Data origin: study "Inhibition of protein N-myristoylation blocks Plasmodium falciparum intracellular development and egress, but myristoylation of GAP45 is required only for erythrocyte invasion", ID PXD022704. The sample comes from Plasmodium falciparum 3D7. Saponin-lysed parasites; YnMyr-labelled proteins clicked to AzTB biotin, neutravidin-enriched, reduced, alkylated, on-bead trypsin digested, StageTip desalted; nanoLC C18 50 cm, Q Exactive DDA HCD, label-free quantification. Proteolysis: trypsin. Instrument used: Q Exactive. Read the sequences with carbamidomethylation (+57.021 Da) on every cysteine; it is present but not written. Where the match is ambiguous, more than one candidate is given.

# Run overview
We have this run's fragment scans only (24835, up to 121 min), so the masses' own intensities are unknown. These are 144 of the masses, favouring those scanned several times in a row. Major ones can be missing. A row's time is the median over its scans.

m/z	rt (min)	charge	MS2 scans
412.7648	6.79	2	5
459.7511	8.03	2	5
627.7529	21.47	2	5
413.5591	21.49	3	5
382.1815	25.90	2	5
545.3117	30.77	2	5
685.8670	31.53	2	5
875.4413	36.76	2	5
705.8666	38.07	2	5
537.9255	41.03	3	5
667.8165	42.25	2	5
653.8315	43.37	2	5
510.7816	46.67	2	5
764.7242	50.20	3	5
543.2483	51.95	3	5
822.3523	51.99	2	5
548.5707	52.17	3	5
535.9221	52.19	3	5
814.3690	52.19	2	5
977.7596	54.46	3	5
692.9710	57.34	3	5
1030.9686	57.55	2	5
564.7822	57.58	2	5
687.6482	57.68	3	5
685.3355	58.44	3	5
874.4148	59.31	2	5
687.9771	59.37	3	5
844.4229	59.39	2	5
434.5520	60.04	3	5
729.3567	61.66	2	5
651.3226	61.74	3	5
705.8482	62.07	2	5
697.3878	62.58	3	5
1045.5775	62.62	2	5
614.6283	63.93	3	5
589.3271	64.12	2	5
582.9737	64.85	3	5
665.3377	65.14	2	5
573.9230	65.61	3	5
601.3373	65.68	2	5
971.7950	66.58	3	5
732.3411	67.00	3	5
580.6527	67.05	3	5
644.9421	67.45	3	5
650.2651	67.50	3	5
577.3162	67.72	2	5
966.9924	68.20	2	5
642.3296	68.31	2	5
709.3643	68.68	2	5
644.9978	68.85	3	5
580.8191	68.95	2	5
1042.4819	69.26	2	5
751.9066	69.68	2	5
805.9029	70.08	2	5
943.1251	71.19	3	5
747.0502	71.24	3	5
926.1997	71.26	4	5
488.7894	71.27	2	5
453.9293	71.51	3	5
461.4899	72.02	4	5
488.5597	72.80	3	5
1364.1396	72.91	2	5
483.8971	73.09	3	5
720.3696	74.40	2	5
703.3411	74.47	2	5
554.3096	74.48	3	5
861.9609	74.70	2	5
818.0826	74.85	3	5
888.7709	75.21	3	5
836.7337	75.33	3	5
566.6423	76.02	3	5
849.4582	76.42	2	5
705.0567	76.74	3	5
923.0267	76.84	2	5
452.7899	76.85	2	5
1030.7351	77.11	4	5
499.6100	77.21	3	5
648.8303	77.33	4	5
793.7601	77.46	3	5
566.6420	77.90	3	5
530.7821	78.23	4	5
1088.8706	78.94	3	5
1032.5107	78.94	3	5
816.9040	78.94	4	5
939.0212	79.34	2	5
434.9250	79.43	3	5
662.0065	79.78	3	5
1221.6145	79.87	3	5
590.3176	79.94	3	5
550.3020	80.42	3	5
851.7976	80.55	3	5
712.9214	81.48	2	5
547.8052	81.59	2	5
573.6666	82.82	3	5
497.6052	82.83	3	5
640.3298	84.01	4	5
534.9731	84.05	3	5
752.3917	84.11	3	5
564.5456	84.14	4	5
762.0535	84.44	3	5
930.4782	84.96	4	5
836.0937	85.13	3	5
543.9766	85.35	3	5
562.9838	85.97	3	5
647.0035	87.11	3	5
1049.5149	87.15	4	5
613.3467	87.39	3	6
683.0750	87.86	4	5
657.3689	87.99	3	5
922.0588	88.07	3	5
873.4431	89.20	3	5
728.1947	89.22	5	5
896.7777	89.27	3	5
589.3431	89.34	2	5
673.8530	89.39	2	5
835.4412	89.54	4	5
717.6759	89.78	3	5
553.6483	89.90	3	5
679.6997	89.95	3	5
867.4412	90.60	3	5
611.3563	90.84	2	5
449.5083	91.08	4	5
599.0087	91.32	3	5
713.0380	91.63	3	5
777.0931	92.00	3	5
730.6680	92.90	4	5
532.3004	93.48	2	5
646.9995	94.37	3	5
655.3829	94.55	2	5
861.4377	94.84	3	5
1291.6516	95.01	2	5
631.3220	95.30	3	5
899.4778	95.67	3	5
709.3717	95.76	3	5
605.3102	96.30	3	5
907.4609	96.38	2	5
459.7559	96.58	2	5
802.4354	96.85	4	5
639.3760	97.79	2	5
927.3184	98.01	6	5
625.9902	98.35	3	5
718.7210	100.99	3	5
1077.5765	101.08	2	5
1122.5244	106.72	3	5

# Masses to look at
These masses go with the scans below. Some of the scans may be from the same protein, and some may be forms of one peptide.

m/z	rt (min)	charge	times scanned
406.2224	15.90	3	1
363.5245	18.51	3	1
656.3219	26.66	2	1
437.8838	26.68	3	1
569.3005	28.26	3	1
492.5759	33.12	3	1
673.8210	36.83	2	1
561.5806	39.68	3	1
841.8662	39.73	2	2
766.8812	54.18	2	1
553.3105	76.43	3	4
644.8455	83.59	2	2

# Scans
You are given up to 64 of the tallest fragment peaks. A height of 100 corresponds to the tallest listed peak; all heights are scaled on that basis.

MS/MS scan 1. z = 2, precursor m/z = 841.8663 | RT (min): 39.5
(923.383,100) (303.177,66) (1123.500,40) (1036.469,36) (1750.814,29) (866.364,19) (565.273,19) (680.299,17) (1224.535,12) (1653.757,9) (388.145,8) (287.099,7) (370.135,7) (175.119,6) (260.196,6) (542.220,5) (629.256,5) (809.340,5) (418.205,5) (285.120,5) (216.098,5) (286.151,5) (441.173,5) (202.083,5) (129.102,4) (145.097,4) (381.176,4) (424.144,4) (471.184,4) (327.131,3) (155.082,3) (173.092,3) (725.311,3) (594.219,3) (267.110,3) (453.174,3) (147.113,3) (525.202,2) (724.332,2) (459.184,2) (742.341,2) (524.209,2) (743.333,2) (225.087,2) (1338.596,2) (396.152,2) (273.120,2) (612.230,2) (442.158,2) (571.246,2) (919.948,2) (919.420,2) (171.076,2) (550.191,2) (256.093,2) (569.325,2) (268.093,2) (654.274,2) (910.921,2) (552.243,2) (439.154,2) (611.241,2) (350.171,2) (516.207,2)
First choice: ATN(+0.98)GNTSLGGEDFDQR
Probability: 98%
Not ruled out: none in contention
From: Heat shock protein 70 (PF3D7_1134000, Q8II24)
Fragment annotation: 923.383 is y8+; 303.177 is y2+; 1123.500 is y10+; 1036.469 is y9+; 866.364 is y7+; 565.273 is y4+; 680.299 is y5+; 388.145 is internal TN(+0.98)GN; 287.099 is internal N(+0.98)GN; 175.119 is y1+; 542.220 is b6-H2O+; 629.256 is b7-H2O+; 809.340 is y6+; 418.205 is y3+; 216.098 is internal NT; 286.151 is y2-NH3+; 441.173 is b5-H2O+; 145.097 is a2+; 327.131 is b4-H2O+; 155.082 is b2-H2O+; 173.092 is b2+; 459.184 is b5+; 742.341 is b8-H2O+; 1338.596 is y12+; 273.120 is internal GNT; 442.158 is b5-NH3+

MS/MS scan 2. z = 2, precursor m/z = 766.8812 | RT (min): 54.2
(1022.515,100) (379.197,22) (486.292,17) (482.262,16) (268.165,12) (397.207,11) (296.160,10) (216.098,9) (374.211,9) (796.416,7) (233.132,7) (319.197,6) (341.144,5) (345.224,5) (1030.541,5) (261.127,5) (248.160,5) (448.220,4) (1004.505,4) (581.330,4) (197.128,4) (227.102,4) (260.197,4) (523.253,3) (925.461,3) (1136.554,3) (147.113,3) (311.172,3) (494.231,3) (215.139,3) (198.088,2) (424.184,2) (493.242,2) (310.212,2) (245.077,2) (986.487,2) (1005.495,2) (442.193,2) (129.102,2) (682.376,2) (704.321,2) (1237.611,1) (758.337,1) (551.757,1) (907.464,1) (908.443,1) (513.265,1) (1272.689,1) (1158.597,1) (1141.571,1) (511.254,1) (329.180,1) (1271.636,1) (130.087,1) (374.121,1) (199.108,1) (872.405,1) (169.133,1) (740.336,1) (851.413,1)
First choice: (-17.03)-QAITNPENTVYATK
Probability: 99%
Not ruled out: none in contention
From: Heat shock protein 70 (PF3D7_1134000, Q8II24)
Fragment annotation: 1022.515 is y9+; 379.197 is b4-H2O+; 482.262 is y4+; 268.165 is a3+; 397.207 is b4+; 296.160 is b3+; 216.098 is internal TN; 796.416 is y7+; 319.197 is y3+; 341.144 is internal NPE; 248.160 is y2+; 1004.505 is y9-H2O+; 581.330 is y5+; 197.128 is internal IT-H2O; 227.102 is internal PE; 925.461 is y8+; 1136.554 is y10+; 147.113 is y1+; 311.172 is internal ITN-H2O; 215.139 is internal IT; 198.088 is internal TN-H2O; 493.242 is b5-H2O+; 1005.495 is y9-NH3+; 442.193 is internal TNPE; 129.102 is y1-H2O+; 682.376 is y6+; 704.321 is internal PENTVY; 1237.611 is y11+; 908.443 is y8-NH3+; 511.254 is b5+; 329.180 is internal ITN; 130.087 is y1-NH3+; 199.108 is internal PE-CO

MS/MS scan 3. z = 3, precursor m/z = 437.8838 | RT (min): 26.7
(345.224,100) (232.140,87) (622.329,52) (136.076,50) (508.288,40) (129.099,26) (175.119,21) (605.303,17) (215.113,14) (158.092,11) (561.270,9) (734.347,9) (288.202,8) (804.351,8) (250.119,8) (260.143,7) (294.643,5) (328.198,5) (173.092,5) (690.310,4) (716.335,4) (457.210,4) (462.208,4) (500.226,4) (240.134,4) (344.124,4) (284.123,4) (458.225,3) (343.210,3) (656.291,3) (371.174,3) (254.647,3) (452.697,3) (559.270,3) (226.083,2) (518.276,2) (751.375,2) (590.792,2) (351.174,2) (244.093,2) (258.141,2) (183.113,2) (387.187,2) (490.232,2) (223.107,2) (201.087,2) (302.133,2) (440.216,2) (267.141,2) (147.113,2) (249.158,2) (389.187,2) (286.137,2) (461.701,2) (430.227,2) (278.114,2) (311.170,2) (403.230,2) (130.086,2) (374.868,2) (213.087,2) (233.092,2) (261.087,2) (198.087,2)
First choice: MKETAENYLGR
Probability: 99%
Not ruled out: none in contention
From: Heat shock protein 70 (PF3D7_1134000, Q8II24)
Fragment annotation: 345.224 is y3+; 232.140 is y2+; 622.329 is y5+; 136.076 is immonium Y; 508.288 is y4+; 175.119 is y1+; 605.303 is y5-NH3+; 215.113 is y2-NH3+; 158.092 is y1-NH3+; 561.270 is b5+; 734.347 is y6-NH3+; 804.351 is b7+; 250.119 is internal NY-CO; 260.143 is b2+; 328.198 is y3-NH3+; 173.092 is internal TA; 690.310 is b6+; 284.123 is internal ETA-H2O; 371.174 is b3-H2O+; 254.647 is y4++; 226.083 is internal EN-H2O; 751.375 is y6+; 244.093 is internal EN; 490.232 is b4+; 201.087 is internal AE; 302.133 is internal ETA; 389.187 is b3+; 430.227 is internal KETA; 278.114 is internal NY

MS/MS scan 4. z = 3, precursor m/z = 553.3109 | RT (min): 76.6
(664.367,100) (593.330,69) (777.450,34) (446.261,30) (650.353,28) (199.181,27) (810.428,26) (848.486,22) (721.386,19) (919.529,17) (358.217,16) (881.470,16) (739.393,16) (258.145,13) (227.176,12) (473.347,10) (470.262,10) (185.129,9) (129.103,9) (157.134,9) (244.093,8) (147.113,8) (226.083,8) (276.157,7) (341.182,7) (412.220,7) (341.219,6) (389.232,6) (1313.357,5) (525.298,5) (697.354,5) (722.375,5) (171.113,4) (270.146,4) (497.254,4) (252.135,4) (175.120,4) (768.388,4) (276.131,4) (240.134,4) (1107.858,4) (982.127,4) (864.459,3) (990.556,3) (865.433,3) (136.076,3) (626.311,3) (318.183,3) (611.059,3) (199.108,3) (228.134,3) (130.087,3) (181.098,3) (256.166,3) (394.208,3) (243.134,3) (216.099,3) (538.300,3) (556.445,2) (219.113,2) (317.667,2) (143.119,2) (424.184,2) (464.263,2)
First choice: IINEPTAAALAFGLEK
Probability: 99%
Not ruled out: none in contention
From: Heat shock protein 70 (PF3D7_1134000, Q8II24)
Fragment annotation: 664.367 is y6+; 593.330 is y5+; 777.450 is y7+; 446.261 is y4+; 650.353 is b6-H2O+; 199.181 is a2+; 810.428 is b8+; 848.486 is y8+; 721.386 is b7-H2O+; 919.529 is y9+; 881.470 is b9+; 739.393 is b7+; 258.145 is y2-H2O+; 227.176 is b2+; 470.262 is b4+; 185.129 is internal AL; 129.103 is y1-H2O+; 157.134 is internal AL-CO; 244.093 is internal NE; 147.113 is y1+; 226.083 is internal NE-H2O; 276.157 is y2+; 341.182 is internal PTAA; 412.220 is internal PTAAA; 341.219 is b3+; 722.375 is b7-NH3+; 171.113 is internal GL; 270.146 is internal PTA; 252.135 is internal PTA-H2O; 990.556 is y10+; 318.183 is internal FGL; 199.108 is internal PT; 228.134 is internal IN; 130.087 is y1-NH3+; 181.098 is internal PT-H2O; 256.166 is internal AAL; 243.134 is internal LE; 216.099 is internal NE-CO; 219.113 is internal AF; 143.119 is internal GL-CO

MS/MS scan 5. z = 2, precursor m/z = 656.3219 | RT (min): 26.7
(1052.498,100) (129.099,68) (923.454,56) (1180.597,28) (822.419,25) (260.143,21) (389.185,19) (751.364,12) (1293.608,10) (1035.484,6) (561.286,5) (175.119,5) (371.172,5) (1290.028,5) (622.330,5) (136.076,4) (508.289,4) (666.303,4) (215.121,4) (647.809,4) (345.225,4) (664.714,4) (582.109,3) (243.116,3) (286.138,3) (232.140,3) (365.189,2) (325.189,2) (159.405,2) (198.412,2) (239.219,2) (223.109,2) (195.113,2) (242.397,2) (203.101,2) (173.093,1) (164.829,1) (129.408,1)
Same neutral mass as scan 3, at another charge and at about the same time. The peaks in common include that scan's b2+, b3+, y1+, y2+, y3+, y4+, y5+ and y6+.
First choice: MKETAENYLGR
Probability: 99%
Not ruled out: none in contention
From: Heat shock protein 70 (PF3D7_1134000, Q8II24)
Fragment annotation: 1052.498 is y9+; 923.454 is y8+; 1180.597 is y10+; 822.419 is y7+; 260.143 is b2+; 389.185 is b3+; 751.364 is y6+; 1035.484 is y9-NH3+; 175.119 is y1+; 371.172 is b3-H2O+; 622.330 is y5+; 136.076 is immonium Y; 508.289 is y4+; 647.809 is precursor-NH3++; 345.225 is y3+; 243.116 is b2-NH3+; 232.140 is y2+; 173.093 is internal TA

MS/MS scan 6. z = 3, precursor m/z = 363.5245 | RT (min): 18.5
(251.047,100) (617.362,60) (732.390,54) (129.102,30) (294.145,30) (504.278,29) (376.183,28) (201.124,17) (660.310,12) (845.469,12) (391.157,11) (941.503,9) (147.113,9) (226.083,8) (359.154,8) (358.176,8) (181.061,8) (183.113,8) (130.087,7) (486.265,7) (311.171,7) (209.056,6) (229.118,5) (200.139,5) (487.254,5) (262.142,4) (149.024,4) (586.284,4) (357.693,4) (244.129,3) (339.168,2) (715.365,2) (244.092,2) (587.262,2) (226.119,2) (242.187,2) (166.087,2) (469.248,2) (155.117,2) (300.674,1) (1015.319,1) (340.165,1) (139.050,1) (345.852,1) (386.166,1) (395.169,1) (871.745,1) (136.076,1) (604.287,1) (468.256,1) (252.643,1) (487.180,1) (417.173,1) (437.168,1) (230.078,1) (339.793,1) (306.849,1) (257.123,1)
First choice: ENIDLKNDK
Probability: 99%
Not ruled out: none in contention
From: Heat shock protein 70 (PF3D7_1134000, Q8II24)
Fragment annotation: 617.362 is y5+; 732.390 is y6+; 129.102 is y1-H2O+; 504.278 is y4+; 376.183 is y3+; 201.124 is internal ID-CO; 845.469 is y7+; 941.503 is y8-H2O+; 147.113 is y1+; 226.083 is b2-H2O+; 359.154 is y3-NH3+; 358.176 is y3-H2O+; 130.087 is y1-NH3+; 486.265 is y4-H2O+; 229.118 is internal ID; 487.254 is y4-NH3+; 262.142 is y2+; 357.693 is y6-H2O++; 244.129 is y2-H2O+; 339.168 is b3-H2O+; 715.365 is y6-NH3+; 244.092 is b2+; 242.187 is internal LK; 300.674 is y5-NH3++; 252.643 is y4++; 230.078 is internal ND

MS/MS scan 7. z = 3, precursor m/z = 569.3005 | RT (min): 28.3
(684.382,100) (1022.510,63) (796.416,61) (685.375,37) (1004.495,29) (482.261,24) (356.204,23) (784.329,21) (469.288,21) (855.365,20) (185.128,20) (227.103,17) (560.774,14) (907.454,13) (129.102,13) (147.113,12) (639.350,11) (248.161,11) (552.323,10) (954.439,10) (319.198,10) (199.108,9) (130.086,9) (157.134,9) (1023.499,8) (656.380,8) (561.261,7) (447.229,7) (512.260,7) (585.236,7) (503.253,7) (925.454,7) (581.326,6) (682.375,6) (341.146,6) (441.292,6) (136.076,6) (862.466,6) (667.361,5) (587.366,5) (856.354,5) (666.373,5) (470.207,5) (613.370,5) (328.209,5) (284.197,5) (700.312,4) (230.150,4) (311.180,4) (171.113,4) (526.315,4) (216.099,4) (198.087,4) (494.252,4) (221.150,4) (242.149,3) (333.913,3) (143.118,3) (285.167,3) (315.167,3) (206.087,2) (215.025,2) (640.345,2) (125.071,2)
Relative to scan 2, this peptide measures about 173.13 Da heavier. The peaks in common include that scan's y2+, y3+, y4+, y5+, y6+, y7+, y8+ and y9+. Shifted by that mass: scan 2's b3+ to 469.288 (b4+ here), b5+ to 684.382 (b6+ here).
First choice: RQAITNPENTVYATK
Probability: 99%
Not ruled out: none in contention
From: Heat shock protein 70 (PF3D7_1134000, Q8II24)
Fragment annotation: 684.382 is b6+; 1022.510 is y9+; 796.416 is y7+; 482.261 is y4+; 356.204 is b3+; 469.288 is b4+; 185.128 is internal AI; 227.103 is internal PE; 907.454 is y8-H2O+; 129.102 is y1-H2O+; 147.113 is y1+; 248.161 is y2+; 552.323 is b5-H2O+; 319.198 is y3+; 199.108 is internal PE-CO; 130.086 is y1-NH3+; 157.134 is internal AI-CO; 656.380 is a6+; 447.229 is b8-NH3++; 503.253 is y9-NH3++; 925.454 is y8+; 581.326 is y5+; 682.375 is y6+; 341.146 is internal NPE; 441.292 is a4+; 136.076 is immonium Y; 666.373 is b6-H2O+; 328.209 is a3+; 230.150 is y2-H2O+; 216.099 is internal TN; 198.087 is internal TN-H2O; 285.167 is b2+; 315.167 is internal NTV

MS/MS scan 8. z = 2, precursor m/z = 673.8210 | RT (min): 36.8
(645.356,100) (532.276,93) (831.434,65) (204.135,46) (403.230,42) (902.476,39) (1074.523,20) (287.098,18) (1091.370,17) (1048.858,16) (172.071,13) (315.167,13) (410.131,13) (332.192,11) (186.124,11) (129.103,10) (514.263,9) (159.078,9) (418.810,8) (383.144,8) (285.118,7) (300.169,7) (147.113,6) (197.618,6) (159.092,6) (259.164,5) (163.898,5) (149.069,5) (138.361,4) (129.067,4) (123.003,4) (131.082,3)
First choice: ASNGDAWIEAQGK
Probability: 99%
Not ruled out: none in contention
From: Heat shock protein 70 (PF3D7_1134000, Q8II24)
Fragment annotation: 645.356 is y6+; 532.276 is y5+; 831.434 is y7+; 204.135 is y2+; 403.230 is y4+; 902.476 is y8+; 1074.523 is y10+; 287.098 is internal NGD; 172.071 is internal NG; 315.167 is y3-NH3+; 332.192 is y3+; 186.124 is y2-H2O+; 129.103 is y1-H2O+; 514.263 is y5-H2O+; 159.078 is b2+; 300.169 is internal WI; 147.113 is y1+; 159.092 is immonium W; 131.082 is a2+

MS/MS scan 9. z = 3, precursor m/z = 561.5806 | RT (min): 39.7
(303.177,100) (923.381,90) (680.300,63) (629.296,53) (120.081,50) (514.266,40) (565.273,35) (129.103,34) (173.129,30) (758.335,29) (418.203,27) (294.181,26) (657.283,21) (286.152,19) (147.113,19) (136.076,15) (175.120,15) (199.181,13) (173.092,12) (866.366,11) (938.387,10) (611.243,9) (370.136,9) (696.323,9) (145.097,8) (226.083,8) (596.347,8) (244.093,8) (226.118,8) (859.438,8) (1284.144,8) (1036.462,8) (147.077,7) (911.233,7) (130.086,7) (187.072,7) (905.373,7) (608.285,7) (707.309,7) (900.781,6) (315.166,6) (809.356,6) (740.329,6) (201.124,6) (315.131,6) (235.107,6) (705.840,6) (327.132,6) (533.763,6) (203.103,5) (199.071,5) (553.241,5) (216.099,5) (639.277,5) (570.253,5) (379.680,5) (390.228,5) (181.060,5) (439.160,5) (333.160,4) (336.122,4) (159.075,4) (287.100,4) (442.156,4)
The same neutral mass as scan 1, at another charge and at about the same time. The peaks in common include that scan's y2+, y3+, y4+, y5+, y6+, y7+, y8+ and y9+.
First choice: ATN(+0.98)GNTSLGGEDFDQR
Probability: 80%
Not ruled out: ATNGN(+0.98)TSLGGEDFDQR - 10%
From: Heat shock protein 70 (PF3D7_1134000, Q8II24)
Fragment annotation (first sequence): 303.177 is y2+; 923.381 is y8+; 680.300 is y5+; 120.081 is immonium F; 565.273 is y4+; 173.129 is internal SL-CO; 418.203 is y3+; 286.152 is y2-NH3+; 175.120 is y1+; 173.092 is b2+; 866.366 is y7+; 145.097 is a2+; 244.093 is internal DQ; 1036.462 is y9+; 187.072 is internal GE; 905.373 is y8-H2O+; 315.166 is internal SLGG; 809.356 is y6+; 201.124 is internal SL; 327.132 is b4-H2O+; 553.241 is y10-H2O++; 216.099 is internal NT; 159.075 is internal GE-CO; 287.100 is internal N(+0.98)GN; 442.156 is b5-NH3+

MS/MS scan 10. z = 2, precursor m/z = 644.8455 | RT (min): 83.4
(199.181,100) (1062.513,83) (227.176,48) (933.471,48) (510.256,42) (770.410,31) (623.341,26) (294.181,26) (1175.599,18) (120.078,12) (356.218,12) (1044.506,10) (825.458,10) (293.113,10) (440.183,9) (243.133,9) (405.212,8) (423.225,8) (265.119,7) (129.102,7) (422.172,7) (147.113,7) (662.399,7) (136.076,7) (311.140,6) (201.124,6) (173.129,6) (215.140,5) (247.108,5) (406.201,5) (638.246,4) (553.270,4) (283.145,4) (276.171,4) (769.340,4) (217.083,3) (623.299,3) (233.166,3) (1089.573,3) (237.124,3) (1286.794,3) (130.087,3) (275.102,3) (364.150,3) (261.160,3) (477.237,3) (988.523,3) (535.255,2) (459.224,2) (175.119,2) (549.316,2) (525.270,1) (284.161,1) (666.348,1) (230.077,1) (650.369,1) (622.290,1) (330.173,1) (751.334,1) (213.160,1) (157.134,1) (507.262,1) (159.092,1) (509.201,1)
First choice: ILEYFISEFK
Probability: 99%
Not ruled out: none in contention
From: Heat shock protein 70 (PF3D7_1134000, Q8II24)
Fragment annotation: 199.181 is a2+; 1062.513 is y8+; 227.176 is b2+; 933.471 is y7+; 510.256 is y4+; 770.410 is y6+; 623.341 is y5+; 294.181 is y2+; 1175.599 is y9+; 356.218 is b3+; 1044.506 is y8-H2O+; 293.113 is internal EY; 440.183 is internal EYF; 243.133 is internal LE; 405.212 is y3-H2O+; 423.225 is y3+; 265.119 is internal EY-CO; 129.102 is y1-H2O+; 422.172 is internal EYF-H2O; 147.113 is y1+; 136.076 is immonium Y; 311.140 is internal YF; 215.140 is internal LE-CO; 406.201 is y3-NH3+; 553.270 is internal LEYF; 283.145 is internal YF-CO; 276.171 is y2-H2O+; 217.083 is internal SE; 233.166 is internal FI-CO; 130.087 is y1-NH3+; 275.102 is internal EY-H2O; 364.150 is internal SEF; 261.160 is internal FI; 477.237 is internal FISE; 666.348 is b5+
Looks chimeric with: SLTYYLLNFR, 2+, precursor 645.35. Ions: 175.119 is y1+; 201.124 is b2+; 549.316 is y4+; 662.399 is y5+; 825.458 is y6+; 988.523 is y7+; 1089.573 is y8+

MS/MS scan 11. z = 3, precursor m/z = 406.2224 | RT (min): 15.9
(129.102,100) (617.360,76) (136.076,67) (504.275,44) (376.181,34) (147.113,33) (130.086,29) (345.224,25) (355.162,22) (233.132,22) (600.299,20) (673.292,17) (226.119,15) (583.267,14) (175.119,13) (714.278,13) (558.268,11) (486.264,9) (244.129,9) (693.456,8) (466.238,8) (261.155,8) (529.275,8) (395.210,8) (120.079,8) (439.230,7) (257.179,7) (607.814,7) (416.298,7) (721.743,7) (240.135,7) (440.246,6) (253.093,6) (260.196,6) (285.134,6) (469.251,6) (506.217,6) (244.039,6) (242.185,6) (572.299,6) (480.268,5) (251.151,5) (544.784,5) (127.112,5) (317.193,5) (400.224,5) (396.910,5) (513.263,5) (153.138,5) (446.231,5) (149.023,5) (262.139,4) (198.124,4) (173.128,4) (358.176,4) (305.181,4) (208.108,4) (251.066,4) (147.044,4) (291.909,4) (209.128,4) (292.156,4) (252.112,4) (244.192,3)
Relative to scan 6, this peptide measures about 128.09 Da heavier. Recurring here: that scan's y1+, y2+, y3+, y4+ and y5+.
First choice: KENIDLKNDK
Probability: 98%
Not ruled out: none in contention
From: Heat shock protein 70 (PF3D7_1134000, Q8II24)
Fragment annotation: 129.102 is y1-H2O+; 617.360 is y5+; 504.275 is y4+; 376.181 is y3+; 147.113 is y1+; 130.086 is y1-NH3+; 355.162 is b3-NH3+; 600.299 is b5+; 583.267 is b5-NH3+; 486.264 is y4-H2O+; 244.129 is y2-H2O+; 240.135 is b2-H2O+; 469.251 is b8-H2O++; 572.299 is a5+; 480.268 is y8++; 544.784 is y9++; 400.224 is precursor-H2O+++; 262.139 is y2+; 358.176 is y3-H2O+

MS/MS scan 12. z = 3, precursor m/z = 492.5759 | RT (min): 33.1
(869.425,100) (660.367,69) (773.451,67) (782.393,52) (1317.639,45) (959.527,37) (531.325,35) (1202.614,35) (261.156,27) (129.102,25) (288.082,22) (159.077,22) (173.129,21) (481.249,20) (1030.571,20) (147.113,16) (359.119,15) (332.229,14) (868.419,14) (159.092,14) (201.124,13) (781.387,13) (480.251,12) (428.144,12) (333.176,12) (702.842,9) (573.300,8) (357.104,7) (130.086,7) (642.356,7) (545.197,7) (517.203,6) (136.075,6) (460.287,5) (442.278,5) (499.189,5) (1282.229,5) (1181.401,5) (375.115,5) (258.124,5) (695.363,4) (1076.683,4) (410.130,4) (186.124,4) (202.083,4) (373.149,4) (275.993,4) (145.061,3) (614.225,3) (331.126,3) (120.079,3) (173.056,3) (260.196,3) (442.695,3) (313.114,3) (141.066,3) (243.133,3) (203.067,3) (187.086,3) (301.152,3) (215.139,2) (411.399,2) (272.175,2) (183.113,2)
First choice: ASN(+0.98)GDAWIEAQGKK
Probability: 98%
Not ruled out: none in contention
From: Heat shock protein 70 (PF3D7_1134000, Q8II24)
Fragment annotation: 660.367 is y6+; 773.451 is y7+; 1317.639 is y12+; 959.527 is y8+; 531.325 is y5+; 1202.614 is y11+; 129.102 is y1-H2O+; 288.082 is internal N(+0.98)GD; 159.077 is b2+; 1030.571 is y9+; 147.113 is y1+; 359.119 is internal N(+0.98)GDA; 332.229 is y3+; 159.092 is immonium W; 428.144 is b5-H2O+; 702.842 is y13++; 573.300 is y10++; 130.086 is y1-NH3+; 642.356 is y6-H2O+; 460.287 is y4+; 442.278 is y4-H2O+; 375.115 is internal SN(+0.98)GD; 258.124 is internal AW; 186.124 is internal GK; 373.149 is internal DAW; 145.061 is internal N(+0.98)G-CO; 331.126 is b4+; 173.056 is internal N(+0.98)G; 313.114 is b4-H2O+; 141.066 is b2-H2O+; 243.133 is internal IE; 203.067 is internal SN(+0.98); 215.139 is internal IE-CO

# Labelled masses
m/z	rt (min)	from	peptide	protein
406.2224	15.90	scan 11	KENIDLKNDK	Heat shock protein 70 (Q8II24)
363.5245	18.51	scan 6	ENIDLKNDK	Heat shock protein 70 (Q8II24)
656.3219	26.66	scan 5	MKETAENYLGR	Heat shock protein 70 (Q8II24)
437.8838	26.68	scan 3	MKETAENYLGR	Heat shock protein 70 (Q8II24)
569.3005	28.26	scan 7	RQAITNPENTVYATK	Heat shock protein 70 (Q8II24)
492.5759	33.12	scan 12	ASN(+0.98)GDAWIEAQGKK	Heat shock protein 70 (Q8II24)
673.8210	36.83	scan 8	ASNGDAWIEAQGK	Heat shock protein 70 (Q8II24)
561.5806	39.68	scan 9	ATN(+0.98)GNTSLGGEDFDQR (uncertain)	Heat shock protein 70 (Q8II24)
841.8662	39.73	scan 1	ATN(+0.98)GNTSLGGEDFDQR	Heat shock protein 70 (Q8II24)
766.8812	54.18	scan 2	(-17.03)-QAITNPENTVYATK	Heat shock protein 70 (Q8II24)
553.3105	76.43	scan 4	IINEPTAAALAFGLEK	Heat shock protein 70 (Q8II24)
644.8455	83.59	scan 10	ILEYFISEFK	Heat shock protein 70 (Q8II24)

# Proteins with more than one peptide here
- Scans 1, 2, 3, 4, 5, 6, 7, 8, 9, 10, 11 and 12: 10 peptides of Heat shock protein 70 (PF3D7_1134000, Q8II24). These scans cover residues 95-109, 135-148, 162-172, 207-222, 254-279 and 281-290 of its 663 residues.